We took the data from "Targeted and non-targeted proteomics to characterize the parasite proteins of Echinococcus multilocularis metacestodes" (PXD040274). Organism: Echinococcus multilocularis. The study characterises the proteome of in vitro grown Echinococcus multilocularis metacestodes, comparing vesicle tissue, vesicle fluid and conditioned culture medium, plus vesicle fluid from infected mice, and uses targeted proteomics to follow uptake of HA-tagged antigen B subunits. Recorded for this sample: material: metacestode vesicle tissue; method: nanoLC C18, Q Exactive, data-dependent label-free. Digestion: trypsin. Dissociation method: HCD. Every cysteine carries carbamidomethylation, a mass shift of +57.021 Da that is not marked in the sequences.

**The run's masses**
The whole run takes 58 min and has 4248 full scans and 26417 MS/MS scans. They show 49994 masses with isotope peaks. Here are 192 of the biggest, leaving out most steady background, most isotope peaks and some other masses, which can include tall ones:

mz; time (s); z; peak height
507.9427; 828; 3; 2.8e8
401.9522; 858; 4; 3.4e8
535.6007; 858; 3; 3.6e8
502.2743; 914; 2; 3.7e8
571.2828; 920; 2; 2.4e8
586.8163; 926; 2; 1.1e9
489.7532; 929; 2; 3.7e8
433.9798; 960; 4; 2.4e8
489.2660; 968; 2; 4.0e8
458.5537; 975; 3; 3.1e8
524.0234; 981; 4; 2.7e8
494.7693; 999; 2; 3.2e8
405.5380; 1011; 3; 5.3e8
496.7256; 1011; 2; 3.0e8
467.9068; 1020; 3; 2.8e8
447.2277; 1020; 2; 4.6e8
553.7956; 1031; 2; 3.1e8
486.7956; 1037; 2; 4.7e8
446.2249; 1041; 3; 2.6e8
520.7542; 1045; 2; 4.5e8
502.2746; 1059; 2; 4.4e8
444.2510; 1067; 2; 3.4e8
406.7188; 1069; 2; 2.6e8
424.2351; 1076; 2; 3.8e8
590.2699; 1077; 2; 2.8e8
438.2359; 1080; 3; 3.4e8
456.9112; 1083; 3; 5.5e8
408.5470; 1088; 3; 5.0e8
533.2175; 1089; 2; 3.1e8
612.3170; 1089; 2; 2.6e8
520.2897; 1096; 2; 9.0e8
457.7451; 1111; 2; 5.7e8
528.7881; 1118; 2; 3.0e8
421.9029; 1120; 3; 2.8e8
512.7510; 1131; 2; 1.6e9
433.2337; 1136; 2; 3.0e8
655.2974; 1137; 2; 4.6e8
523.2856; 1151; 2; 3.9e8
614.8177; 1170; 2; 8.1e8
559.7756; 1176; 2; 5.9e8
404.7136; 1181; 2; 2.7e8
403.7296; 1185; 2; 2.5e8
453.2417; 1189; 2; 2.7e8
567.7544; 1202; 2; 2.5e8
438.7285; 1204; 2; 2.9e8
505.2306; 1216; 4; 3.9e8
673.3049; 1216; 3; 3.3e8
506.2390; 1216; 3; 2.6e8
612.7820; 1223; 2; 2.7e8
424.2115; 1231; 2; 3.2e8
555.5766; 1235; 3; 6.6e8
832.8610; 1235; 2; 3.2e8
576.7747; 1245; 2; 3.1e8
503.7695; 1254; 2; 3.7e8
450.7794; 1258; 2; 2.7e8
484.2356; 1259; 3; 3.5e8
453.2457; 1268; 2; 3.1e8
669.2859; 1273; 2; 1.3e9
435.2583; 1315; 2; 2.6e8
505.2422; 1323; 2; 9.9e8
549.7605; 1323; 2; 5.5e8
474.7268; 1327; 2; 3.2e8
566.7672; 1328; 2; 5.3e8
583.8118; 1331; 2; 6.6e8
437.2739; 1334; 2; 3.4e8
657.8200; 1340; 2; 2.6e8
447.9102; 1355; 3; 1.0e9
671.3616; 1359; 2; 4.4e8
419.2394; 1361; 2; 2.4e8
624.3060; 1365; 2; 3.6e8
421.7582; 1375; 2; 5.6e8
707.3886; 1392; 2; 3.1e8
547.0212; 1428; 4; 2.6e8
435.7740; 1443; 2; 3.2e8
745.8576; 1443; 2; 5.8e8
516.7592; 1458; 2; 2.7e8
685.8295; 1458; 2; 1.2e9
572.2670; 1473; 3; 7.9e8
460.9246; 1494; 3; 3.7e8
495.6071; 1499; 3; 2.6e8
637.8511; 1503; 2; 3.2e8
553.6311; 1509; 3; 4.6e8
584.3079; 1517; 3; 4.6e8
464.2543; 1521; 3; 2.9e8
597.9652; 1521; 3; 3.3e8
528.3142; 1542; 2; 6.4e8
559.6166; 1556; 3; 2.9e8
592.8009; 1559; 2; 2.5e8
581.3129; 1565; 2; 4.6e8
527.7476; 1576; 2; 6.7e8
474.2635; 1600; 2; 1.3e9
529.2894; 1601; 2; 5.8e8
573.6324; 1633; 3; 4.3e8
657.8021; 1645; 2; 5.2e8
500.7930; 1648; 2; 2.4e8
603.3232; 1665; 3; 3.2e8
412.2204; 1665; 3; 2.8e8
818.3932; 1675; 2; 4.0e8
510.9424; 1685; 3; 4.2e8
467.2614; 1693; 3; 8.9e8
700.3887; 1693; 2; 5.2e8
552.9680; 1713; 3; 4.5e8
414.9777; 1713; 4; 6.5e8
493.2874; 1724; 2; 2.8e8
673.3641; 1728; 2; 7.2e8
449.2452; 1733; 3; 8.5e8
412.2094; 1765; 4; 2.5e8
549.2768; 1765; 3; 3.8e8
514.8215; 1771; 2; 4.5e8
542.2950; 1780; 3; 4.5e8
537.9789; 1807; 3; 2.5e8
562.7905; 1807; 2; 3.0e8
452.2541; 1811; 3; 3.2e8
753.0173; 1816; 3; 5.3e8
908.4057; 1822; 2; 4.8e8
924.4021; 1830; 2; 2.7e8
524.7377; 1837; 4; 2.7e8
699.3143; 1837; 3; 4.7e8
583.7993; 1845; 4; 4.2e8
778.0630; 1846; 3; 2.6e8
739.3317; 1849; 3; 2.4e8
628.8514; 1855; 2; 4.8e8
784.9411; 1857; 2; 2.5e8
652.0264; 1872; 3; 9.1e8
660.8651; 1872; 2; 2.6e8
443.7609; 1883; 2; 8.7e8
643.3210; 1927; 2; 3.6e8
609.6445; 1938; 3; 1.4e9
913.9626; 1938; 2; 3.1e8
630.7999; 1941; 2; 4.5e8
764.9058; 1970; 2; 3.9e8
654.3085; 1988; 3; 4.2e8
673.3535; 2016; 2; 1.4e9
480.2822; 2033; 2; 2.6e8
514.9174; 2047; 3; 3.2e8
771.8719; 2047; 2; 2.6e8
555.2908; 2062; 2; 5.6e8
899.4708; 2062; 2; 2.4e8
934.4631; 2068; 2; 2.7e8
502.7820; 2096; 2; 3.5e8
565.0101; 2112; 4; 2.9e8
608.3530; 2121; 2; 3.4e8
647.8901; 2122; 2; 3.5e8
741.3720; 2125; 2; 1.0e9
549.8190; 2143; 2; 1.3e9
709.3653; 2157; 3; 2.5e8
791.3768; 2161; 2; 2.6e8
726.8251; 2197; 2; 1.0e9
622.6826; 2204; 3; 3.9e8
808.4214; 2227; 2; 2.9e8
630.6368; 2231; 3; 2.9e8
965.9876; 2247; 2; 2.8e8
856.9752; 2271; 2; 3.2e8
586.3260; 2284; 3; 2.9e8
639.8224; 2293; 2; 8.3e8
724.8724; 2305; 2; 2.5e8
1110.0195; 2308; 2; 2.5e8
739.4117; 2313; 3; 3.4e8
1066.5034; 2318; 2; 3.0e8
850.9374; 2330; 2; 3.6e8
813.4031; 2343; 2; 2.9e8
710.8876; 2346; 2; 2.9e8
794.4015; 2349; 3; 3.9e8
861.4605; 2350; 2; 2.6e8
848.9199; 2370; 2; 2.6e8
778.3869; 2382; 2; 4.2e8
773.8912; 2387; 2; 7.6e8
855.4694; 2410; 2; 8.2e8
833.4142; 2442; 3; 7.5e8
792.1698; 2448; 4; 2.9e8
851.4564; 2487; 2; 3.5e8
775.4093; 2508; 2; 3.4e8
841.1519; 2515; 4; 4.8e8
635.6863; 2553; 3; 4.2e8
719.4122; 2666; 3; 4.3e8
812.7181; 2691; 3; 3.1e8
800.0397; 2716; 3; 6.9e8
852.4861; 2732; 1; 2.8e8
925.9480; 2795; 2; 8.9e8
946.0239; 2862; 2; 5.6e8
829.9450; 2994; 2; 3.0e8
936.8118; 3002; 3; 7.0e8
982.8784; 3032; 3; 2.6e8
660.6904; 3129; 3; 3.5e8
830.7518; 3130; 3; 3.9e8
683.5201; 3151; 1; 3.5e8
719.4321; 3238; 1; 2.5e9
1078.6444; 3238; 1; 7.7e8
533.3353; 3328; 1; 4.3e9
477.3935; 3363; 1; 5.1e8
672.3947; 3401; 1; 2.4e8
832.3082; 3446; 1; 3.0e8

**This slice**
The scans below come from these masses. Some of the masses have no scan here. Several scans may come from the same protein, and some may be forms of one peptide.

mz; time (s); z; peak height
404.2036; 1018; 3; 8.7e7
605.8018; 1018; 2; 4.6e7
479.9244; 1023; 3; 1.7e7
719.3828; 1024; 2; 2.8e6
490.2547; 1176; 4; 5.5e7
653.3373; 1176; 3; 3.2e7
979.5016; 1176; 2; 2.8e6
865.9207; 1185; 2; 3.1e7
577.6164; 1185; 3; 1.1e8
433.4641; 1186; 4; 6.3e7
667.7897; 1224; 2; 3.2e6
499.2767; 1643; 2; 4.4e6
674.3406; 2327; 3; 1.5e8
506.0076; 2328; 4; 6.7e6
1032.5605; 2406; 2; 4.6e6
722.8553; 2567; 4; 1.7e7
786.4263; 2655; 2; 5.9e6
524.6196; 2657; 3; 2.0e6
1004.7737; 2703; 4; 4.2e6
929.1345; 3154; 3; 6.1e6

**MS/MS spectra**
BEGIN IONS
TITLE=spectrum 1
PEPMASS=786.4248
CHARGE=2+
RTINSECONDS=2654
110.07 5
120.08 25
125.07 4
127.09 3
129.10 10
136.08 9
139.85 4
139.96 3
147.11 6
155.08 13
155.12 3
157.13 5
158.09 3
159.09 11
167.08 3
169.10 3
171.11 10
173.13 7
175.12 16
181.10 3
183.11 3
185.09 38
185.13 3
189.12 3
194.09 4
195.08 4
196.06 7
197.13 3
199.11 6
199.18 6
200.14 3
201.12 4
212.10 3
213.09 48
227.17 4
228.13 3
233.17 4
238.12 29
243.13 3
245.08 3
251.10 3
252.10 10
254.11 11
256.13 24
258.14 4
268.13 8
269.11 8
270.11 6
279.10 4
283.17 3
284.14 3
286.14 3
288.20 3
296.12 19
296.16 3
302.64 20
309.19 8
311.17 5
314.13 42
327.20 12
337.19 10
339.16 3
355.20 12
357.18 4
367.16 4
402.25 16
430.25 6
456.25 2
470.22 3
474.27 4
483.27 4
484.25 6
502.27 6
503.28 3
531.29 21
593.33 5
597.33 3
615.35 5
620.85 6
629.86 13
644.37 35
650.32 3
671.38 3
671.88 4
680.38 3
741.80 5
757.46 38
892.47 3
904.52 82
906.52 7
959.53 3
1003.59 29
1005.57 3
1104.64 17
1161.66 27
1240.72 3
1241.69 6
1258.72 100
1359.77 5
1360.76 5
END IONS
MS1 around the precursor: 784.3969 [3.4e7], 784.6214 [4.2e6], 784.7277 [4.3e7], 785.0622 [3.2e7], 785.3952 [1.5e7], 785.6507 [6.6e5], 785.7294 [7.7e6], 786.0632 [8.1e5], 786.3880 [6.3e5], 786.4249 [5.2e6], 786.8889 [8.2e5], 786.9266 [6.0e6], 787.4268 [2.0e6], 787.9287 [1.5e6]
What each peak is: 175.12 [y1 +R]; 288.20 [y2 +L]; 402.25 [y3 +N]; 531.29 [y4 +E]; 644.37 [y5 +L]; 757.46 [y6 +L]; 904.52 [y7 +F]; 1003.59 [y8 +V]; 1104.64 [y9 +T]; 1161.66 [y10 +G]; 1258.72 [y11 +P]; 629.86 [y11(2+)]; 1359.77 [y12 +T]; 213.09 [b2 +DP]; 314.13 [b3 +T]; 158.09 [y1-17]; 1241.69 [y11-17]; 620.85 [y11-18(2+)]; 671.38 [y12-18(2+)]; 195.08 [b2-18]; 296.12 [b3-18]; 650.32 [b7-18]; 185.09 [a2]; 286.14 [a3]; 127.09 [internal PG-28]; 155.08 [internal PG]; 171.11 [internal PT-28]; 173.13 [internal TV-28]; 181.10 [internal PT-18]; 183.11 [internal TV-18]; 199.11 [internal PT]; 199.18 [internal LL-28]; 200.14 [internal NL-28]; 201.12 [internal TV]; 227.17 [internal LL]; 228.13 [internal NL]; 238.12 [internal TPG-18]; 243.13 [internal LE]; 256.13 [internal TPG]; 258.14 [internal GTV]; 296.16 [internal PTP]; 339.16 [internal LEN-18]; 355.20 [internal PGTV]; 357.18 [internal LEN]; 502.27 [internal PGTVF]; 503.28 [internal FLLE]; 615.35 [internal PGTVFL]; 120.08 [imm. F]; 671.88 [y12-18(2+) iso1]; 1360.76 [y12 iso1]
Suggested sequence: DPTPGTVFLLENLR
Confidence in the match: 0.99
Close rivals: none found
Source protein: Phosphoglycerate kinase (EmuJ_001043100, A0A068YDR2)

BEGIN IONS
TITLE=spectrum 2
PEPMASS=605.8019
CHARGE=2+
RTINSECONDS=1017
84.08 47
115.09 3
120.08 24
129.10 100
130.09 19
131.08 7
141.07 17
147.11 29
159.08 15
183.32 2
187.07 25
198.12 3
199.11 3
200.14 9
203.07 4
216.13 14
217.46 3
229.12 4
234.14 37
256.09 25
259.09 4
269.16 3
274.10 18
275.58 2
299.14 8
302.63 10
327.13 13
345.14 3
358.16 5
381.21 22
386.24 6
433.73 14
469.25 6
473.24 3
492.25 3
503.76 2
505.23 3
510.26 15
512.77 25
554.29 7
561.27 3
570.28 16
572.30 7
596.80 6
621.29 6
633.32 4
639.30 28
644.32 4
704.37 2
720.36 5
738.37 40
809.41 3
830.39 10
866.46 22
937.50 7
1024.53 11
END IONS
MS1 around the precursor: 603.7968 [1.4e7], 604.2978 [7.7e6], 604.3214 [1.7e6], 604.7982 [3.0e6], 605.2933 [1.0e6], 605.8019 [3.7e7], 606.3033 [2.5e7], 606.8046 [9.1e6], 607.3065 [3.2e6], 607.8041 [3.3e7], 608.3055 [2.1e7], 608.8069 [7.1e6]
What each peak is: 147.11 [y1 +K]; 234.14 [y2 +S]; 381.21 [y3 +F]; 510.26 [y4 +E]; 639.30 [y5 +E]; 738.37 [y6 +V]; 866.46 [y7 +K]; 433.73 [y7(2+)]; 937.50 [y8 +A]; 469.25 [y8(2+)]; 1024.53 [y9 +S]; 512.77 [y9(2+)]; 570.28 [y10(2+) +D]; 187.07 [b2 +AD]; 274.10 [b3 +S]; 345.14 [b4 +A]; 473.24 [b5 +K]; 572.30 [b6 +V]; 830.39 [b8 +EE]; 129.10 [y1-18]; 130.09 [y1-17]; 216.13 [y2-18]; 492.25 [y4-18]; 621.29 [y5-18]; 720.36 [y6-18]; 503.76 [y9-18(2+)]; 561.27 [y10-18(2+)]; 256.09 [b3-18]; 327.13 [b4-18]; 554.29 [b6-18]; 159.08 [a2]; 596.80 [parent-18(2+)]; 200.14 [internal AK]; 203.07 [internal DS]; 229.12 [internal VE]; 259.09 [internal EE]; 358.16 [internal VEE]; 386.24 [internal SAKV]; 505.23 [internal VEEF]; 84.08 [imm. K-17]; 120.08 [imm. F]
Suggested sequence: ADSAKVEEFSK
Confidence in the match: 0.99
Close rivals: none found
Source protein: Phosphoglycerate kinase (EmuJ_001043100, A0A068YDR2)

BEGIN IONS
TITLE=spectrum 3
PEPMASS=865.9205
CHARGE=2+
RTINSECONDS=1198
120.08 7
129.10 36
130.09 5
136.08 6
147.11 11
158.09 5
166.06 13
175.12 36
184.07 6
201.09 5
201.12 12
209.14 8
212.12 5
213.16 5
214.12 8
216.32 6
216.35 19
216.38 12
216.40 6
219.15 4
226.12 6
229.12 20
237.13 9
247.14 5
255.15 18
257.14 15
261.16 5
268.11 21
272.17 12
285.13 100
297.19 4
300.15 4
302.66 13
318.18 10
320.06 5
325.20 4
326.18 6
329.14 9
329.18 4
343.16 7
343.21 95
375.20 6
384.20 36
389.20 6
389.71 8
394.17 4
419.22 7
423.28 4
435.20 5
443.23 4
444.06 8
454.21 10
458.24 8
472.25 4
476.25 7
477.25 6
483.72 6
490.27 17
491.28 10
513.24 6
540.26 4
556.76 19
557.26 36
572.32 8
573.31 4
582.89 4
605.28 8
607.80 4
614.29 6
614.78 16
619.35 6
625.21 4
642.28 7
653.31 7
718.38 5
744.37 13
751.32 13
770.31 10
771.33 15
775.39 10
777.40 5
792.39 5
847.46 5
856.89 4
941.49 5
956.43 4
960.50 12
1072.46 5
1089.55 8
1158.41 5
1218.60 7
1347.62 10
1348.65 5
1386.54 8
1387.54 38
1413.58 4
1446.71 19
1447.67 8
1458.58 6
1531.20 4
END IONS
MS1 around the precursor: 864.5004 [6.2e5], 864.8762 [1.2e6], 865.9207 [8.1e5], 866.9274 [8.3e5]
What each peak is: 147.11 [y1 +K]; 261.16 [y2 +N]; 318.18 [y3 +G]; 419.22 [y4 +T]; 490.27 [y5 +A]; 718.38 [y7 +LD]; 775.39 [y8 +G]; 960.50 [y10 +GK]; 1089.55 [y11 +E]; 1218.60 [y12 +E]; 1347.62 [y13 +E]; 1446.71 [y14 +V]; 792.39 [y15(2+) +H]; 285.13 [b2 +FH]; 384.20 [b3 +V]; 513.24 [b4 +E]; 642.28 [b5 +E]; 771.33 [b6 +E]; 129.10 [y1-18]; 130.09 [y1-17]; 472.25 [y5-18]; 257.14 [a2]; 120.08 [imm. F]
Suggested sequence: FHVEEEGKGLDATGNK
Confidence in the match: 0.99
Close rivals: none found
Source protein: Phosphoglycerate kinase (EmuJ_001043100, A0A068YDR2)
Another precursor seems to contribute: VEASDDGYDRYDAPR/2 at m/z 864.88, with 175.12 [y1]; 229.12 [b2]; 272.17 [y2]; 300.15 [b3]; 343.21 [y3]; 458.24 [y4]; 777.40 [y6]; 1386.54 [b12]

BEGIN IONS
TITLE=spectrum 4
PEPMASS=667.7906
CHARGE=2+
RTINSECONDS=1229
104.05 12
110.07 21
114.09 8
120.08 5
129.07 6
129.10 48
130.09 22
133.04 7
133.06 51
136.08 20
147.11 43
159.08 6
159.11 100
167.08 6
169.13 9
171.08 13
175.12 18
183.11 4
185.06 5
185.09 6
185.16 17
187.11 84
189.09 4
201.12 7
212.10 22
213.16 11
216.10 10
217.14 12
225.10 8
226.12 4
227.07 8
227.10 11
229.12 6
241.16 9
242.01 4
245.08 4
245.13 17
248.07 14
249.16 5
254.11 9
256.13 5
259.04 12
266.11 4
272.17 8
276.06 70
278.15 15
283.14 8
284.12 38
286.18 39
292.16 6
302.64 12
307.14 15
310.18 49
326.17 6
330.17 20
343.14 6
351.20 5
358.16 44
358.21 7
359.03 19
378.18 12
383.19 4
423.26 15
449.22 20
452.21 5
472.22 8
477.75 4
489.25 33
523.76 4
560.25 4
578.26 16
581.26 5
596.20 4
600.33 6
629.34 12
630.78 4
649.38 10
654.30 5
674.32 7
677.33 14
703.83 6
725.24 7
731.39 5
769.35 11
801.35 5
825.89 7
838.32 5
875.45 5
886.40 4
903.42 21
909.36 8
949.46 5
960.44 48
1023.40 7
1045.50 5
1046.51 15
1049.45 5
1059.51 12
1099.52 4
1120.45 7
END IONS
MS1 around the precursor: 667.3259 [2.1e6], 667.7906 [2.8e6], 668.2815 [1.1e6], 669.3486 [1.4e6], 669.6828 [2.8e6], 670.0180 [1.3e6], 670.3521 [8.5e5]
What each peak is: 147.11 [y1 +K]; 307.14 [y2 +C]; 378.18 [y3 +A]; 449.22 [y4 +A]; 578.26 [y5 +E]; 677.33 [y6 +V]; 903.42 [y8 +PE]; 452.21 [y8(2+)]; 960.44 [y9 +G]; 1059.51 [y10 +V]; 276.06 [b2 +DC]; 129.10 [y1-18]; 130.09 [y1-17]; 560.25 [y5-18]; 886.40 [y8-17]; 248.07 [a2]; 266.11 [internal GPE-18]; 284.12 [internal GPE]; 326.17 [internal PEV]; 358.16 [internal EVE]; 383.19 [internal VGPE]; 133.04 [imm. C(cam)]
Suggested sequence: DCVGPEVEAACK
Confidence in the match: 0.99
Close rivals: none found
Source protein: Phosphoglycerate kinase (EmuJ_001043100, A0A068YDR2)

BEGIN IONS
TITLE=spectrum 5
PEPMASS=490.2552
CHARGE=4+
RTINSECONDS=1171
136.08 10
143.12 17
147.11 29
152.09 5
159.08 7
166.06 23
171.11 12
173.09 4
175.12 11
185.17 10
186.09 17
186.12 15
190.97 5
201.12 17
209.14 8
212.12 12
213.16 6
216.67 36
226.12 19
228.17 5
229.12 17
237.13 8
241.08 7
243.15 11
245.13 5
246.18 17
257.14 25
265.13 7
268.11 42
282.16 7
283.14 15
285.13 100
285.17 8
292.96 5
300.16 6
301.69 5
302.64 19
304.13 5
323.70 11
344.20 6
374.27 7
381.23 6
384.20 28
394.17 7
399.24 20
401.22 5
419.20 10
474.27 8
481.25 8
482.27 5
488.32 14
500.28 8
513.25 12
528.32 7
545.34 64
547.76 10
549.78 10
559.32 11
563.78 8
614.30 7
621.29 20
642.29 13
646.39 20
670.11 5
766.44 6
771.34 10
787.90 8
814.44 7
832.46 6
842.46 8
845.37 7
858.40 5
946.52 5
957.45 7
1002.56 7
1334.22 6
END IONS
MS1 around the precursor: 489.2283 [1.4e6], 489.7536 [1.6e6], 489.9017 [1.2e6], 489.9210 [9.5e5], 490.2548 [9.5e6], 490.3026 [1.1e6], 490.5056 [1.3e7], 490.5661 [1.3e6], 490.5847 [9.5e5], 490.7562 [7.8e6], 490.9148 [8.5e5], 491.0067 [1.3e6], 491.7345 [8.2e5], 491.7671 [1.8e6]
Relative to scan 3, this peptide measures about 227.17 Da heavier. Shared peaks include that scan's b2, b3, b4, b5, b6 and y1. Moved by the same mass: that scan's y2 to 488.32 (y4 here), y3 to 545.34 (y5 here), y4 to 646.39 (y6 here), y8 to 1002.56 (y10 here).
What each peak is: 147.11 [y1 +K]; 246.18 [y2 +V]; 374.27 [y3 +K]; 488.32 [y4 +N]; 545.34 [y5 +G]; 646.39 [y6 +T]; 323.70 [y6(2+)]; 832.46 [y8 +DA]; 1002.56 [y10 +GL]; 787.90 [y15(2+)]; 285.13 [b2 +FH]; 384.20 [b3 +V]; 513.25 [b4 +E]; 642.29 [b5 +E]; 771.34 [b6 +E]; 563.78 [b10(2+)]; 621.29 [b11(2+) +D]; 228.17 [y2-18]; 528.32 [y5-17]; 814.44 [y8-18]; 257.14 [a2]; 143.12 [internal GL-28]; 159.08 [internal TG]; 171.11 [internal GL]; 173.09 [internal AT]; 186.12 [internal GK]; 201.12 [internal VE-28]; 209.14 [internal HV-28]; 229.12 [internal VE]; 237.13 [internal HV]; 243.15 [internal NK]; 300.16 [internal GNK]; 399.24 [internal GNKV]
Suggested sequence: FHVEEEGKGLDATGNKVK
Confidence in the match: 0.99
Close rivals: none found
Source protein: Phosphoglycerate kinase (EmuJ_001043100, A0A068YDR2)

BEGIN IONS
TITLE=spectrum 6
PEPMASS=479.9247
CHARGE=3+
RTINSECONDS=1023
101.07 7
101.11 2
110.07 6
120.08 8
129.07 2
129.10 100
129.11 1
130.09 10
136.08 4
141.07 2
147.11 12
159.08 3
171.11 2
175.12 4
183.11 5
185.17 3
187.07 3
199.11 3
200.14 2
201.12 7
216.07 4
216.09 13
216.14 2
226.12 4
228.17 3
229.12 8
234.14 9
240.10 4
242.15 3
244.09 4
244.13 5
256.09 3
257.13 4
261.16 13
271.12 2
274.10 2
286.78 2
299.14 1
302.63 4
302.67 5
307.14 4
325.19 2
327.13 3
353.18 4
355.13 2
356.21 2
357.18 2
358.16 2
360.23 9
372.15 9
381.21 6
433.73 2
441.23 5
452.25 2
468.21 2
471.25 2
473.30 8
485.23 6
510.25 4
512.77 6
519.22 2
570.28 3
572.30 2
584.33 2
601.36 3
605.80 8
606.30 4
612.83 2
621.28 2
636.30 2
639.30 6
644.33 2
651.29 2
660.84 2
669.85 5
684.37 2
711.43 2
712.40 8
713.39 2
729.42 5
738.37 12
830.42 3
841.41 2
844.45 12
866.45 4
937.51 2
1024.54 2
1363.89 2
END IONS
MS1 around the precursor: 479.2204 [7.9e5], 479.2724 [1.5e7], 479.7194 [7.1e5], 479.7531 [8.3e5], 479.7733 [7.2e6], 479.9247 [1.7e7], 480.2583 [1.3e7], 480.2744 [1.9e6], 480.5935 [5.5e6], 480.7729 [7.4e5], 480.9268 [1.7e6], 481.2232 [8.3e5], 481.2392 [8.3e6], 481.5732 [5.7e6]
Against scan 2, this peptide measures about 227.16 Da heavier. Shared peaks include that scan's y5, y6, y7, y7(2+), y8, y9, y9(2+) and y10(2+). Shifted by that mass: that scan's b4 to 572.30 (b6 here).
What each peak is: 147.11 [y1 +K]; 234.14 [y2 +S]; 381.21 [y3 +F]; 510.25 [y4 +E]; 639.30 [y5 +E]; 738.37 [y6 +V]; 866.45 [y7 +K]; 433.73 [y7(2+)]; 937.51 [y8 +A]; 1024.54 [y9 +S]; 512.77 [y9(2+)]; 570.28 [y10(2+) +D]; 605.80 [y11(2+) +A]; 669.85 [y12(2+) +K]; 228.17 [b2 +VK]; 572.30 [b6]; 129.10 [y1-18]; 130.09 [y1-17]; 216.14 [y2-18]; 621.28 [y5-18]; 660.84 [y12-18(2+)]; 199.11 [b4-17(2+)]; 256.09 [internal ADS-18]; 274.10 [internal ADS]; 358.16 [internal VEE]; 101.11 [imm. K]; 120.08 [imm. F]
Suggested sequence: VKADSAKVEEFSK
Confidence in the match: 0.99
Close rivals: none found
Source protein: Phosphoglycerate kinase (EmuJ_001043100, A0A068YDR2)

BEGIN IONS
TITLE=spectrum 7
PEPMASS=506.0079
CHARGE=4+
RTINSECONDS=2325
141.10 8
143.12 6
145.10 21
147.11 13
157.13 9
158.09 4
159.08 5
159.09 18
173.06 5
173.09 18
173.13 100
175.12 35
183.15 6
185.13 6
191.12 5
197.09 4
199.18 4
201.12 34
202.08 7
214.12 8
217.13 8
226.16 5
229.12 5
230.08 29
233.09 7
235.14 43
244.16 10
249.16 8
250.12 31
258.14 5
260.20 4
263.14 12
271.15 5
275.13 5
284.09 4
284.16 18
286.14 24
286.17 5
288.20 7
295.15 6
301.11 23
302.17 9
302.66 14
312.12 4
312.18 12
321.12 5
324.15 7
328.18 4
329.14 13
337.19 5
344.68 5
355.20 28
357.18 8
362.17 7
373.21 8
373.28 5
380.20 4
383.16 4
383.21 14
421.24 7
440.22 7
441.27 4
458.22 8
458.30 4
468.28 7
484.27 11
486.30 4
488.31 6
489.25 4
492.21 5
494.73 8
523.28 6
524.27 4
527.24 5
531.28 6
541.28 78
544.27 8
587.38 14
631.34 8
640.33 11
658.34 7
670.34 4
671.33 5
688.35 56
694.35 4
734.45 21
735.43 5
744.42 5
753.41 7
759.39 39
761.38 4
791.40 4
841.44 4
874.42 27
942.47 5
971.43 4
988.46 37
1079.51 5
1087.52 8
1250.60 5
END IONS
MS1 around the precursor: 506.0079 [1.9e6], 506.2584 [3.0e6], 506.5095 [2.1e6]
What each peak is: 175.12 [y1 +R]; 312.18 [y2 +H]; 383.21 [y3 +A]; 484.27 [y4 +T]; 541.28 [y5 +G]; 271.15 [y5(2+)]; 688.35 [y6 +F]; 344.68 [y6(2+)]; 759.39 [y7 +A]; 380.20 [y7(2+)]; 874.42 [y8 +D]; 988.46 [y9 +N]; 494.73 [y9(2+)]; 1087.52 [y10 +V]; 544.27 [y10(2+)]; 1250.60 [y11 +Y]; 201.12 [b2 +SL]; 302.17 [b3 +T]; 373.21 [b4 +A]; 486.30 [b5 +L]; 658.34 [b7 +GD]; 158.09 [y1-17]; 295.15 [y2-17]; 523.28 [y5-18]; 524.27 [y5-17]; 670.34 [y6-18]; 671.33 [y6-17]; 971.43 [y9-17]; 284.16 [b3-18]; 355.20 [b4-18]; 468.28 [b5-18]; 640.33 [b7-18]; 753.41 [b8-18]; 173.13 [a2]; 458.30 [a5]; 145.10 [internal TA-28]; 157.13 [internal AL-28]; 159.08 [internal GT]; 173.06 [internal GD]; 173.09 [internal TA]; 185.13 [internal AL]; 202.08 [internal ND-28]; 214.12 [internal VN]; 229.12 [internal DI]; 230.08 [internal ND]; 235.14 [internal YV-28]; 263.14 [internal YV]; 286.14 [internal LGD]; 301.11 [internal NDA]; 329.14 [internal VND]; 357.18 [internal ALGD]; 492.21 [internal YVND]
Suggested sequence: SLTALGDIYVNDAFGTAHR
Confidence in the match: 0.99
Close rivals: none found
Source protein: Phosphoglycerate kinase (EmuJ_001043100, A0A068YDR2)
Another precursor seems to contribute: NYFVDLLK/2 at m/z 506.28, with 147.11 [y1]; 260.20 [y2]; 373.28 [y3]; 488.31 [y4]; 587.38 [y5]; 734.45 [y6]

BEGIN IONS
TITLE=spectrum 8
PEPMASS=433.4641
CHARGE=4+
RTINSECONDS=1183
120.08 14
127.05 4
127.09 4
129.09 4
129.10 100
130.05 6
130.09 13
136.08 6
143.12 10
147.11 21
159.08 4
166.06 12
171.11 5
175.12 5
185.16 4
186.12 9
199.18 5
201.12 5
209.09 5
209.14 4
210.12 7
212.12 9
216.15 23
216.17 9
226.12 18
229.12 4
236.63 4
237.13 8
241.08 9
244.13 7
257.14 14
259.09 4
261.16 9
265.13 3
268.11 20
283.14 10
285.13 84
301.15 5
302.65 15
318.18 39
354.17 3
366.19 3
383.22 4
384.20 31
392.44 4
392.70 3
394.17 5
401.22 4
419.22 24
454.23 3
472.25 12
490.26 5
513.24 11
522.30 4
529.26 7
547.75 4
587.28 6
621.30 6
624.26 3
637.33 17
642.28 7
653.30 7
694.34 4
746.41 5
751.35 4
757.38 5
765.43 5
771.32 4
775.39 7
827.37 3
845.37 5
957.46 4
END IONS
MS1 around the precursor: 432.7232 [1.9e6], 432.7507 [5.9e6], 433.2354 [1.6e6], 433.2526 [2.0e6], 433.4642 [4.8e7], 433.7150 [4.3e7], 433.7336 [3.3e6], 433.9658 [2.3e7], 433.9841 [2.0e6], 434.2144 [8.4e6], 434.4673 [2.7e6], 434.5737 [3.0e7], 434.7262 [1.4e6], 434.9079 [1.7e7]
The same neutral mass as scan 3, in a different charge state and at about the same time. Shared peaks include that scan's b5, b6, y1, y2, y3, y4, y5 and y8.
What each peak is: 147.11 [y1 +K]; 261.16 [y2 +N]; 318.18 [y3 +G]; 419.22 [y4 +T]; 210.12 [y4(2+)]; 490.26 [y5 +A]; 775.39 [y8 +GLD]; 285.13 [b2 +FH]; 384.20 [b3 +V]; 513.24 [b4 +E]; 642.28 [b5 +E]; 771.32 [b6 +E]; 621.30 [b11(2+)]; 129.10 [y1-18]; 130.09 [y1-17]; 244.13 [y2-17]; 301.15 [y3-17]; 401.22 [y4-18]; 472.25 [y5-18]; 236.63 [y5-18(2+)]; 587.28 [y6-18]; 757.38 [y8-18]; 366.19 [b3-18]; 257.14 [a2]; 143.12 [internal GL-28]; 159.08 [internal TG]; 171.11 [internal GL]; 186.12 [internal GK]; 201.12 [internal VE-28]; 209.14 [internal HV-28]; 229.12 [internal VE]; 237.13 [internal HV]; 241.08 [internal EE-18]; 259.09 [internal EE]; 120.08 [imm. F]
Suggested sequence: FHVEEEGKGLDATGNK
Confidence in the match: 0.99
Close rivals: none found
Source protein: Phosphoglycerate kinase (EmuJ_001043100, A0A068YDR2)

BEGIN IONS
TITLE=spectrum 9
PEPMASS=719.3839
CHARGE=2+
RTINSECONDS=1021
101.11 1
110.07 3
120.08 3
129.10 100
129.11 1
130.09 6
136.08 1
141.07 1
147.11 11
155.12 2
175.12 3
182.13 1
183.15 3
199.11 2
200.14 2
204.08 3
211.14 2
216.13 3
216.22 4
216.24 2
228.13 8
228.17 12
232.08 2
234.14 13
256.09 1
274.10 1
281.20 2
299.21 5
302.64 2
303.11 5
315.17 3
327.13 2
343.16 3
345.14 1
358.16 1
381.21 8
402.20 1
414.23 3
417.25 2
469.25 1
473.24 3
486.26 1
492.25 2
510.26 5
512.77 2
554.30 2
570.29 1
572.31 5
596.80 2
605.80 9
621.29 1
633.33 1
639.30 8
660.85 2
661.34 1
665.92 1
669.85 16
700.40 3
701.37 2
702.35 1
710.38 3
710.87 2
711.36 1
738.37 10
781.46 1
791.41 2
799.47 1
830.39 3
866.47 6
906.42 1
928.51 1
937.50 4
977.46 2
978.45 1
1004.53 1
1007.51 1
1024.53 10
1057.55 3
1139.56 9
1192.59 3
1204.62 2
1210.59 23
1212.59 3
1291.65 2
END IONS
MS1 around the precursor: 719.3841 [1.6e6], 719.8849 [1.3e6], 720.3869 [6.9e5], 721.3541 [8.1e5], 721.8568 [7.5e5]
Same neutral mass as scan 6, at another charge and at about the same time. The peaks in common include that scan's y6, y7, y8, y9, y9(2+), y10(2+), y11(2+) and y12(2+).
What each peak is: 147.11 [y1 +K]; 234.14 [y2 +S]; 381.21 [y3 +F]; 510.26 [y4 +E]; 639.30 [y5 +E]; 738.37 [y6 +V]; 866.47 [y7 +K]; 937.50 [y8 +A]; 469.25 [y8(2+)]; 1024.53 [y9 +S]; 512.77 [y9(2+)]; 1139.56 [y10 +D]; 570.29 [y10(2+)]; 1210.59 [y11 +A]; 605.80 [y11(2+)]; 669.85 [y12(2+) +K]; 228.17 [b2 +VK]; 299.21 [b3 +A]; 414.23 [b4 +D]; 572.31 [b6 +SA]; 700.40 [b7 +K]; 799.47 [b8 +V]; 928.51 [b9 +E]; 1057.55 [b10 +E]; 1204.62 [b11 +F]; 1291.65 [b12 +S]; 129.10 [y1-18]; 130.09 [y1-17]; 216.13 [y2-18]; 492.25 [y4-18]; 621.29 [y5-18]; 1007.51 [y9-17]; 1192.59 [y11-18]; 596.80 [y11-18(2+)]; 660.85 [y12-18(2+)]; 661.34 [y12-17(2+)]; 211.14 [b2-17]; 281.20 [b3-18]; 554.30 [b6-18]; 781.46 [b8-18]; 710.38 [parent-18(2+)]; 710.87 [parent-17(2+)]; 200.14 [internal KA]; 256.09 [internal ADS-18]; 274.10 [internal ADS]; 315.17 [internal KAD]; 345.14 [internal ADSA]; 358.16 [internal VEE]; 402.20 [internal KADS]; 486.26 [internal KVEE]; 101.11 [imm. K]; 120.08 [imm. F]
Suggested sequence: VKADSAKVEEFSK
Confidence in the match: 0.99
Close rivals: none found
Source protein: Phosphoglycerate kinase (EmuJ_001043100, A0A068YDR2)

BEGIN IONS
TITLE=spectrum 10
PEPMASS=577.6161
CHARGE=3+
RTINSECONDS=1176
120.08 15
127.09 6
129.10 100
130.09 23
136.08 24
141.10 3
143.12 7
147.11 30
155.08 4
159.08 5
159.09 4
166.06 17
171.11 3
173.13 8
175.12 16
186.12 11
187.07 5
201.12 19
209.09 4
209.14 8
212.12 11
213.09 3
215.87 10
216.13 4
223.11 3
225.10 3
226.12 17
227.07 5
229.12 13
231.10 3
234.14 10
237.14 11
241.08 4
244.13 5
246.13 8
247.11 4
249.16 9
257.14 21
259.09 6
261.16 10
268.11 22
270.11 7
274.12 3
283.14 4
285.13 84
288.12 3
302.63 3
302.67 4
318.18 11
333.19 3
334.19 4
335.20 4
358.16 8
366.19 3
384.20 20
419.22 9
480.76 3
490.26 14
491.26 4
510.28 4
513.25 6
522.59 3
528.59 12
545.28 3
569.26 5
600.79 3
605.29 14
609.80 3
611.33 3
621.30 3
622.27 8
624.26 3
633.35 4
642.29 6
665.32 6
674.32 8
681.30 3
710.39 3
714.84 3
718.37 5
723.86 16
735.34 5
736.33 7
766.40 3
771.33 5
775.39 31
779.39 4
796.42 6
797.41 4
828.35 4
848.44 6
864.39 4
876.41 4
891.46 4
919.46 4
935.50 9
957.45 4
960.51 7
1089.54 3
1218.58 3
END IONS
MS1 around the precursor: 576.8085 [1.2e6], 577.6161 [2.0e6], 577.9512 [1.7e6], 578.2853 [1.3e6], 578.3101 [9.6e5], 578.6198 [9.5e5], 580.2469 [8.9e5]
Same neutral mass as scan 3, at another charge and at about the same time. The peaks in common include that scan's y2, y3, y4, y5, y7, y8, y10 and y11.
What each peak is: 147.11 [y1 +K]; 261.16 [y2 +N]; 318.18 [y3 +G]; 419.22 [y4 +T]; 490.26 [y5 +A]; 605.29 [y6 +D]; 718.37 [y7 +L]; 775.39 [y8 +G]; 960.51 [y10 +GK]; 480.76 [y10(2+)]; 1089.54 [y11 +E]; 545.28 [y11(2+)]; 609.80 [y12(2+) +E]; 674.32 [y13(2+) +E]; 723.86 [y14(2+) +V]; 528.59 [y15(3+) +H]; 285.13 [b2 +FH]; 384.20 [b3 +V]; 513.25 [b4 +E]; 642.29 [b5 +E]; 771.33 [b6 +E]; 828.35 [b7 +G]; 621.30 [b11(2+)]; 129.10 [y1-18]; 130.09 [y1-17]; 244.13 [y2-17]; 600.79 [y12-18(2+)]; 665.32 [y13-18(2+)]; 714.84 [y14-18(2+)]; 257.14 [a2]; 143.12 [internal GL-28]; 159.08 [internal TG]; 171.11 [internal GL]; 186.12 [internal GK]; 187.07 [internal EG]; 201.12 [internal VE-28]; 209.14 [internal HV-28]; 229.12 [internal VE]; 231.10 [internal EE-28]; 237.14 [internal HV]; 241.08 [internal EE-18]; 259.09 [internal EE]; 270.11 [internal DAT-18]; 288.12 [internal DAT]; 358.16 [internal VEE]; 120.08 [imm. F]
Suggested sequence: FHVEEEGKGLDATGNK
Confidence in the match: 0.99
Close rivals: none found
Source protein: Phosphoglycerate kinase (EmuJ_001043100, A0A068YDR2)

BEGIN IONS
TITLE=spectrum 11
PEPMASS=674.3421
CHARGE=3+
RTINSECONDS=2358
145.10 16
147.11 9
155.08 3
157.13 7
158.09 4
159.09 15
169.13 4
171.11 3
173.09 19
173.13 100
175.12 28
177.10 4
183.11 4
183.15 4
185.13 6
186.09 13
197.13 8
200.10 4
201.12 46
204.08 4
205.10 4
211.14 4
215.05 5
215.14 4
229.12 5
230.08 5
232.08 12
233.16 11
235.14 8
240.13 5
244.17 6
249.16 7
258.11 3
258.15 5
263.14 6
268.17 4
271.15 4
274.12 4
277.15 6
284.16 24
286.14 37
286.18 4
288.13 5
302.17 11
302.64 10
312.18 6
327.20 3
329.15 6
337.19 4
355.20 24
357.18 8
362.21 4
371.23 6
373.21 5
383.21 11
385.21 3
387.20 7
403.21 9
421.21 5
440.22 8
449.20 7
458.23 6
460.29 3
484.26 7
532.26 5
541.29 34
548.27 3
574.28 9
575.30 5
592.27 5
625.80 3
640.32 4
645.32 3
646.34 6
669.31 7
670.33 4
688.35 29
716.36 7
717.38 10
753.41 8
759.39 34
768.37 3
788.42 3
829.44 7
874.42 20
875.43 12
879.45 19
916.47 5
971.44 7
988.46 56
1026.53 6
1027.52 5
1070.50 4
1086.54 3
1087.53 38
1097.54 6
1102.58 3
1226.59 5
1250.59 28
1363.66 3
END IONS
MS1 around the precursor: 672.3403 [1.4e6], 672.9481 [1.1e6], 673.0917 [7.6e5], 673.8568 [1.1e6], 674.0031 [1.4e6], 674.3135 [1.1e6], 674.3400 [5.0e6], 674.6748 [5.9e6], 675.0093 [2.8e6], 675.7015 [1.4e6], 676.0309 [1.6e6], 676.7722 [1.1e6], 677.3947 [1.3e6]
Same neutral mass as scan 7, in a different charge state. Recurring here: scan 7's y5, y5(2+), y6, y7, y8, y9, y10 and y11.
What each peak is: 175.12 [y1 +R]; 312.18 [y2 +H]; 383.21 [y3 +A]; 484.26 [y4 +T]; 541.29 [y5 +G]; 271.15 [y5(2+)]; 688.35 [y6 +F]; 759.39 [y7 +A]; 874.42 [y8 +D]; 988.46 [y9 +N]; 1087.53 [y10 +V]; 1250.59 [y11 +Y]; 625.80 [y11(2+)]; 1363.66 [y12 +I]; 768.37 [y14(2+) +GD]; 201.12 [b2 +SL]; 302.17 [b3 +T]; 373.21 [b4 +A]; 158.09 [y1-17]; 971.44 [y9-17]; 1070.50 [y10-17]; 183.11 [b2-18]; 284.16 [b3-18]; 355.20 [b4-18]; 640.32 [b7-18]; 753.41 [b8-18]; 916.47 [b9-18]; 173.13 [a2]; 145.10 [internal TA-28]; 155.08 [internal TA-18]; 157.13 [internal AL-28]; 171.11 [internal LG]; 173.09 [internal TA]; 177.10 [internal FG-28]; 185.13 [internal AL]; 197.13 [internal LT-18]; 205.10 [internal FG]; 215.14 [internal LT]; 229.12 [internal DI]; 230.08 [internal ND]; 235.14 [internal YV-28]; 249.16 [internal IY-28]; 263.14 [internal YV]; 268.17 [internal LTA-18]; 277.15 [internal IY]; 286.14 [internal LGD]; 286.18 [internal LTA]; 329.15 [internal VND]; 357.18 [internal ALGD]; 449.20 [internal GDIY]
Suggested sequence: SLTALGDIYVNDAFGTAHR
Confidence in the match: 0.99
Close rivals: none found
Source protein: Phosphoglycerate kinase (EmuJ_001043100, A0A068YDR2)

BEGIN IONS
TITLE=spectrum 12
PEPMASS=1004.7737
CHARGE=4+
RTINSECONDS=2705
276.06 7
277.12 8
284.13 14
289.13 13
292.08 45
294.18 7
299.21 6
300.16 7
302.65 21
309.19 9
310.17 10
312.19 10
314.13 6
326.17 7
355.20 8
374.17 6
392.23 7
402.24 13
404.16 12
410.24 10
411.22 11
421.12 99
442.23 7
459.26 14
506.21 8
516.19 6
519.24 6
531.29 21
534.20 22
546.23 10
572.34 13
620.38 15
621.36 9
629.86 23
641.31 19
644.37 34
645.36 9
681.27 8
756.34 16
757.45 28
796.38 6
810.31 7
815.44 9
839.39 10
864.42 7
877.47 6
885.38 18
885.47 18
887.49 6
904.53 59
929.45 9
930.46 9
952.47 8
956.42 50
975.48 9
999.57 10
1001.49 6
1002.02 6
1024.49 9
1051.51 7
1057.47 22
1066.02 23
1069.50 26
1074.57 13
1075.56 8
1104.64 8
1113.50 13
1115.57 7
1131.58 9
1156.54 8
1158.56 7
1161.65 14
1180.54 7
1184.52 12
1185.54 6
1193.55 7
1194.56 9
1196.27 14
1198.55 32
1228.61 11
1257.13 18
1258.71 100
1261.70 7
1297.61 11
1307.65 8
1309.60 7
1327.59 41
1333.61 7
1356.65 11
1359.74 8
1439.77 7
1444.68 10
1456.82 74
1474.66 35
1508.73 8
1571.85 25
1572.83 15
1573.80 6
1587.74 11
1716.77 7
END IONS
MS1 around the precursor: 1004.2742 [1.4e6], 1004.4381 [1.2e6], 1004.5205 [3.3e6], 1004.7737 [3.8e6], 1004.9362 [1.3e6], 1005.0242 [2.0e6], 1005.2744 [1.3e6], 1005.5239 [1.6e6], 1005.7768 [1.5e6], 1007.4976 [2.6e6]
What each peak is: 402.24 [y3 +NLR]; 531.29 [y4 +E]; 644.37 [y5 +L]; 757.45 [y6 +L]; 904.53 [y7 +F]; 1104.64 [y9 +TV]; 1161.65 [y10 +G]; 1258.71 [y11 +P]; 629.86 [y11(2+)]; 1359.74 [y12 +T]; 1456.82 [y13 +P]; 1571.85 [y14 +D]; 1115.57 [y20(2+)]; 1228.61 [y22(2+) +PE]; 1257.13 [y23(2+) +G]; 1196.27 [y32(3+)]; 300.16 [b3 +ELG]; 999.57 [b9]; 887.49 [y7-17]; 1439.77 [y13-17]; 410.24 [b4-18]; 411.22 [b4-17]; 620.38 [b6-18]; 621.36 [b6-17]; 284.13 [internal GPE]; 294.18 [internal PIT-18]; 312.19 [internal PIT]; 314.13 [internal DPT]; 326.17 [internal PEV]; 355.20 [internal PGTV]; 404.16 [internal KDC]; 442.23 [internal KDPT]; 459.26 [internal PITF]; 572.34 [internal PITFL]
Suggested sequence: ELGKPITFLKDCVGPEVEAACKDPTPGTVFLLENLR as its M+2 isotope
Confidence in the match: 0.90
Close rivals: none found
Source protein: Phosphoglycerate kinase (EmuJ_001043100, A0A068YDR2)

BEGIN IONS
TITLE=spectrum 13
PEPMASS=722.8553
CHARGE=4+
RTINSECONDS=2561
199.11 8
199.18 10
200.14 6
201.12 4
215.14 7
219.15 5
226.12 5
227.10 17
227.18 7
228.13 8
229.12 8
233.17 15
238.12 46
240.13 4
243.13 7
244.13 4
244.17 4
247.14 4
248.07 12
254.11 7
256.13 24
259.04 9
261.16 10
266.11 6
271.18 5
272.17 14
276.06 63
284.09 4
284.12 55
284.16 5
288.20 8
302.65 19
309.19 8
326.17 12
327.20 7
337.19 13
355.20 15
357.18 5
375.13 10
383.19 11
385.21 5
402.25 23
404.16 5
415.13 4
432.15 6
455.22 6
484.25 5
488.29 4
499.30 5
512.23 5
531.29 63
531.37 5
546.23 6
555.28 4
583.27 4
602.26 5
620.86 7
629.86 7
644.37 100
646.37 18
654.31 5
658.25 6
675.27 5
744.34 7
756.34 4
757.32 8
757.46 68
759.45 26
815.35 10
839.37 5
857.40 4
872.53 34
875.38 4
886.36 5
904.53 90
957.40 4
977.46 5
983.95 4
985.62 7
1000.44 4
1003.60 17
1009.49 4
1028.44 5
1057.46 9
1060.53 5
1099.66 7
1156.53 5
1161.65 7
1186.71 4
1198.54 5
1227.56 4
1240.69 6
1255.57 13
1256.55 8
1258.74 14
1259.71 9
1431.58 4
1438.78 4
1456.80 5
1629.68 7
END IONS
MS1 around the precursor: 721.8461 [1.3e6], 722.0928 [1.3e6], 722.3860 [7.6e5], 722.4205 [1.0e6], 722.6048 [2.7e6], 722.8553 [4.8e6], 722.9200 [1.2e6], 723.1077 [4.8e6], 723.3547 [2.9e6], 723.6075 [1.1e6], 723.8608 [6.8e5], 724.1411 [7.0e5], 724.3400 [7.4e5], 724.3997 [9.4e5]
What each peak is: 288.20 [y2 +LR]; 402.25 [y3 +N]; 531.29 [y4 +E]; 644.37 [y5 +L]; 757.46 [y6 +L]; 904.53 [y7 +F]; 1003.60 [y8 +V]; 1161.65 [y10 +GT]; 629.86 [y11(2+) +P]; 1456.80 [y13 +PT]; 276.06 [b2 +DC]; 375.13 [b3 +V]; 432.15 [b4 +G]; 658.25 [b6 +PE]; 757.32 [b7 +V]; 886.36 [b8 +E]; 957.40 [b9 +A]; 1028.44 [b10 +A]; 1431.58 [b13 +CKD]; 1629.68 [b15 +PT]; 815.35 [b15(2+)]; 271.18 [y2-17]; 385.21 [y3-17]; 1240.69 [y11-18]; 620.86 [y11-18(2+)]; 1057.46 [b20-17(2+)]; 248.07 [a2]; 404.16 [a4]; 1000.44 [a10]; 199.11 [internal PT]; 199.18 [internal LL-28]; 200.14 [internal NL-28]; 201.12 [internal TV]; 215.14 [internal LE-28]; 219.15 [internal VF-28]; 227.10 [internal PE]; 227.18 [internal LL]; 228.13 [internal NL]; 229.12 [internal EV]; 233.17 [internal FL-28]; 238.12 [internal TPG-18]; 243.13 [internal LE]; 247.14 [internal VF]; 256.13 [internal TPG]; 261.16 [internal FL]; 266.11 [internal GPE-18]; 284.12 [internal GPE]; 326.17 [internal PEV]; 355.20 [internal PGTV]; 357.18 [internal LEN]; 383.19 [internal VGPE]; 455.22 [internal PEVE]
Suggested sequence: DCVGPEVEAACKDPTPGTVFLLENLR as its M+1 isotope
Confidence in the match: 0.99
Close rivals: none found
Source protein: Phosphoglycerate kinase (EmuJ_001043100, A0A068YDR2)

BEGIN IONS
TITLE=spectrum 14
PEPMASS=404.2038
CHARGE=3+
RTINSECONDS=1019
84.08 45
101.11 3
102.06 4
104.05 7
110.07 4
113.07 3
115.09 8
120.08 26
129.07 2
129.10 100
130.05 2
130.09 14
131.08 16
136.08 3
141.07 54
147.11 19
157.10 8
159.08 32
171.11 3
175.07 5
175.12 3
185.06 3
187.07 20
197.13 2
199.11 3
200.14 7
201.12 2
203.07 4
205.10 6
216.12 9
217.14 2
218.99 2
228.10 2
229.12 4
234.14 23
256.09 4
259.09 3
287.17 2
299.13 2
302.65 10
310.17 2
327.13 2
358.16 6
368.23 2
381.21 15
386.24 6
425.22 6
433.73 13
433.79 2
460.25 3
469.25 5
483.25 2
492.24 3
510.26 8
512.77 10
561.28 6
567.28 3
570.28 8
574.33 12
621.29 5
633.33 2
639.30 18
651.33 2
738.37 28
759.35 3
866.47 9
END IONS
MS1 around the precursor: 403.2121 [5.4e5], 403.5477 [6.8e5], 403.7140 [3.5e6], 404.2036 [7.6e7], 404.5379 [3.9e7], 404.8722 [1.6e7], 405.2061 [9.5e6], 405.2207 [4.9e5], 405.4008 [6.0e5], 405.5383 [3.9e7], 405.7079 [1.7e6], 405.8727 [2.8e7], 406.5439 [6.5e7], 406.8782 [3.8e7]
The same neutral mass as scan 2, in a different charge state and at about the same time. Recurring here: scan 2's y4, y5, y6, y7, y7(2+), y8(2+), y9(2+) and y10(2+).
What each peak is: 147.11 [y1 +K]; 234.14 [y2 +S]; 381.21 [y3 +F]; 510.26 [y4 +E]; 639.30 [y5 +E]; 738.37 [y6 +V]; 866.47 [y7 +K]; 433.73 [y7(2+)]; 469.25 [y8(2+) +A]; 512.77 [y9(2+) +S]; 570.28 [y10(2+) +D]; 187.07 [b2 +AD]; 129.10 [y1-18]; 130.09 [y1-17]; 492.24 [y4-18]; 621.29 [y5-18]; 425.22 [y7-17(2+)]; 460.25 [y8-18(2+)]; 561.28 [y10-18(2+)]; 256.09 [b3-18]; 327.13 [b4-18]; 159.08 [a2]; 175.07 [internal DS-28]; 185.06 [internal DS-18]; 200.14 [internal AK]; 201.12 [internal VE-28]; 203.07 [internal DS]; 229.12 [internal VE]; 259.09 [internal EE]; 287.17 [internal SAK]; 358.16 [internal VEE]; 386.24 [internal SAKV]; 84.08 [imm. K-17]; 101.11 [imm. K]; 102.06 [imm. E]; 120.08 [imm. F]
Suggested sequence: ADSAKVEEFSK
Confidence in the match: 0.99
Close rivals: none found
Source protein: Phosphoglycerate kinase (EmuJ_001043100, A0A068YDR2)

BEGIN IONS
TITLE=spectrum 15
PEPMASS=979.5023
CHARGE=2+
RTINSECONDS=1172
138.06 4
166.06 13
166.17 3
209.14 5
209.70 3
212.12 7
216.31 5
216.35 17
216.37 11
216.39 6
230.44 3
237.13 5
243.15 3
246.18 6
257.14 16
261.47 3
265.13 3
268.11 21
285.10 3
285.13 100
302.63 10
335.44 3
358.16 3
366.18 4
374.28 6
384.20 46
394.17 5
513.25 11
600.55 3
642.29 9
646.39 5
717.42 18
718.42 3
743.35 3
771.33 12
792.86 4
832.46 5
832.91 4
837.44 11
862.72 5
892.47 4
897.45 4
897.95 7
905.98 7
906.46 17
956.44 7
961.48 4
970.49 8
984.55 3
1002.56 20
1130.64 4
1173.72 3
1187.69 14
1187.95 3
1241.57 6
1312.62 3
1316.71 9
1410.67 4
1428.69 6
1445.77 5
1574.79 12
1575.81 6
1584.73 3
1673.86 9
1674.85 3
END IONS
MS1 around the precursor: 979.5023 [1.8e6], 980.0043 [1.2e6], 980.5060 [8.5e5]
The same neutral mass as scan 5, at another charge and at about the same time. Recurring here: scan 5's b4, b5, b6, y2, y3, y6, y8 and y10.
What each peak is: 246.18 [y2 +VK]; 374.28 [y3 +K]; 646.39 [y6 +TGN]; 717.42 [y7 +A]; 832.46 [y8 +D]; 1002.56 [y10 +GL]; 1130.64 [y11 +K]; 1187.69 [y12 +G]; 1316.71 [y13 +E]; 1445.77 [y14 +E]; 1574.79 [y15 +E]; 1673.86 [y16 +V]; 837.44 [y16(2+)]; 905.98 [y17(2+) +H]; 285.13 [b2 +FH]; 384.20 [b3 +V]; 513.25 [b4 +E]; 642.29 [b5 +E]; 771.33 [b6 +E]; 956.44 [b8 +GK]; 1241.57 [b11 +GLD]; 1312.62 [b12 +A]; 1584.73 [b15 +TGN]; 792.86 [b15(2+)]; 906.46 [b17(2+) +KV]; 984.55 [y10-18]; 897.45 [b17-18(2+)]; 897.95 [b17-17(2+)]; 257.14 [a2]; 970.49 [parent-18(2+)]; 209.14 [internal HV-28]; 237.13 [internal HV]; 358.16 [internal VEE]
Suggested sequence: FHVEEEGKGLDATGNKVK
Confidence in the match: 0.99
Close rivals: none found
Source protein: Phosphoglycerate kinase (EmuJ_001043100, A0A068YDR2)

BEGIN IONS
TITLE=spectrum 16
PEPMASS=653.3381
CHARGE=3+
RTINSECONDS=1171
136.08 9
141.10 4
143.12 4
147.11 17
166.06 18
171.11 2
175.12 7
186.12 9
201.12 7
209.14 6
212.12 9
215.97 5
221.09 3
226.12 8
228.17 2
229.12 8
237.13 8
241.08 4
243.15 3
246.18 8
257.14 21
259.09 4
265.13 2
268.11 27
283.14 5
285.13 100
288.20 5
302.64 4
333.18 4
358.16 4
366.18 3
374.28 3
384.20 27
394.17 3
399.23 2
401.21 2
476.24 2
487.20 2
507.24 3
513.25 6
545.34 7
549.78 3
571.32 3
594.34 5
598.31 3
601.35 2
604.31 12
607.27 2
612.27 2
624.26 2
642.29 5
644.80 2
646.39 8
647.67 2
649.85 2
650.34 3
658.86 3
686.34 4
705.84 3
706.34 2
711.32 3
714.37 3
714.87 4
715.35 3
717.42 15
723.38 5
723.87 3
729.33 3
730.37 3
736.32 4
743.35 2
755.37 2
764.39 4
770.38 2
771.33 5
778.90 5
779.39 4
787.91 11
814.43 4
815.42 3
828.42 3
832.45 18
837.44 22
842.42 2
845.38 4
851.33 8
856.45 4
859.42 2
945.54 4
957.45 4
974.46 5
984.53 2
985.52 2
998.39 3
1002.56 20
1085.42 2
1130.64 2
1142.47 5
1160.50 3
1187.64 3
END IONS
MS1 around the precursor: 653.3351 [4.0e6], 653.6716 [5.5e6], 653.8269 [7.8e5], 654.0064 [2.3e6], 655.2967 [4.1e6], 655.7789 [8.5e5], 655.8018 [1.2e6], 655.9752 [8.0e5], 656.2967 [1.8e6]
The same neutral mass as scan 5, in a different charge state and at about the same time. The peaks in common include scan 5's y1, y2, y3, y5, y6, y8, y10 and y15(2+).
What each peak is: 147.11 [y1 +K]; 246.18 [y2 +V]; 374.28 [y3 +K]; 545.34 [y5 +GN]; 646.39 [y6 +T]; 717.42 [y7 +A]; 832.45 [y8 +D]; 945.54 [y9 +L]; 1002.56 [y10 +G]; 594.34 [y12(2+) +GK]; 658.86 [y13(2+) +E]; 723.38 [y14(2+) +E]; 787.91 [y15(2+) +E]; 837.44 [y16(2+) +V]; 604.31 [y17(3+) +H]; 285.13 [b2 +FH]; 384.20 [b3 +V]; 513.25 [b4 +E]; 642.29 [b5 +E]; 771.33 [b6 +E]; 507.24 [b9(2+) +GKG]; 228.17 [y2-18]; 814.43 [y8-18]; 815.42 [y8-17]; 985.52 [y10-17]; 649.85 [y13-18(2+)]; 650.34 [y13-17(2+)]; 714.87 [y14-17(2+)]; 778.90 [y15-18(2+)]; 779.39 [y15-17(2+)]; 257.14 [a2]; 647.67 [parent-17(3+)]; 143.12 [internal GL-28]; 171.11 [internal GL]; 186.12 [internal GK]; 201.12 [internal VE-28]; 209.14 [internal HV-28]; 229.12 [internal VE]; 237.13 [internal HV]; 241.08 [internal EE-18]; 243.15 [internal NK]; 259.09 [internal EE]; 358.16 [internal VEE]; 399.23 [internal GNKV]; 401.21 [internal TGNK]; 487.20 [internal VEEE]
Suggested sequence: FHVEEEGKGLDATGNKVK
Confidence in the match: 0.99
Close rivals: none found
Source protein: Phosphoglycerate kinase (EmuJ_001043100, A0A068YDR2)

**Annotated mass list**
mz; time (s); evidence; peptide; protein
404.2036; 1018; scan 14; ADSAKVEEFSK; Phosphoglycerate kinase (A0A068YDR2)
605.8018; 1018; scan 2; ADSAKVEEFSK; Phosphoglycerate kinase (A0A068YDR2)
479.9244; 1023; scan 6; VKADSAKVEEFSK; Phosphoglycerate kinase (A0A068YDR2)
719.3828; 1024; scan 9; VKADSAKVEEFSK; Phosphoglycerate kinase (A0A068YDR2)
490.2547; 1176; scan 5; FHVEEEGKGLDATGNKVK; Phosphoglycerate kinase (A0A068YDR2)
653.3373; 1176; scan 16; FHVEEEGKGLDATGNKVK; Phosphoglycerate kinase (A0A068YDR2)
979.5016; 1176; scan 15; FHVEEEGKGLDATGNKVK; Phosphoglycerate kinase (A0A068YDR2)
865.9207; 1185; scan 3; FHVEEEGKGLDATGNK; Phosphoglycerate kinase (A0A068YDR2)
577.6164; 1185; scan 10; FHVEEEGKGLDATGNK; Phosphoglycerate kinase (A0A068YDR2)
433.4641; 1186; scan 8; FHVEEEGKGLDATGNK; Phosphoglycerate kinase (A0A068YDR2)
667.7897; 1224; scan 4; DCVGPEVEAACK; Phosphoglycerate kinase (A0A068YDR2)
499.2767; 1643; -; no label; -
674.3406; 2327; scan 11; SLTALGDIYVNDAFGTAHR; Phosphoglycerate kinase (A0A068YDR2)
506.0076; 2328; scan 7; SLTALGDIYVNDAFGTAHR; Phosphoglycerate kinase (A0A068YDR2)
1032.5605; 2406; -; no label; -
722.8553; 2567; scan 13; DCVGPEVEAACKDPTPGTVFLLENLR as its M+1 isotope; Phosphoglycerate kinase (A0A068YDR2)
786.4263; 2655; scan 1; DPTPGTVFLLENLR; Phosphoglycerate kinase (A0A068YDR2)
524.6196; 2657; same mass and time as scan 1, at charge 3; DPTPGTVFLLENLR; Phosphoglycerate kinase (A0A068YDR2)
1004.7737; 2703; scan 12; ELGKPITFLKDCVGPEVEAACKDPTPGTVFLLENLR as its M+2 isotope; Phosphoglycerate kinase (A0A068YDR2)
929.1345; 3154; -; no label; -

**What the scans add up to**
- Scans 1, 2, 3, 4, 5, 6, 7, 8, 9, 10, 11, 12, 13, 14, 15 and 16: 9 peptides of Phosphoglycerate kinase (EmuJ_001043100, A0A068YDR2). These scans cover residues 86-169 of its 433 residues.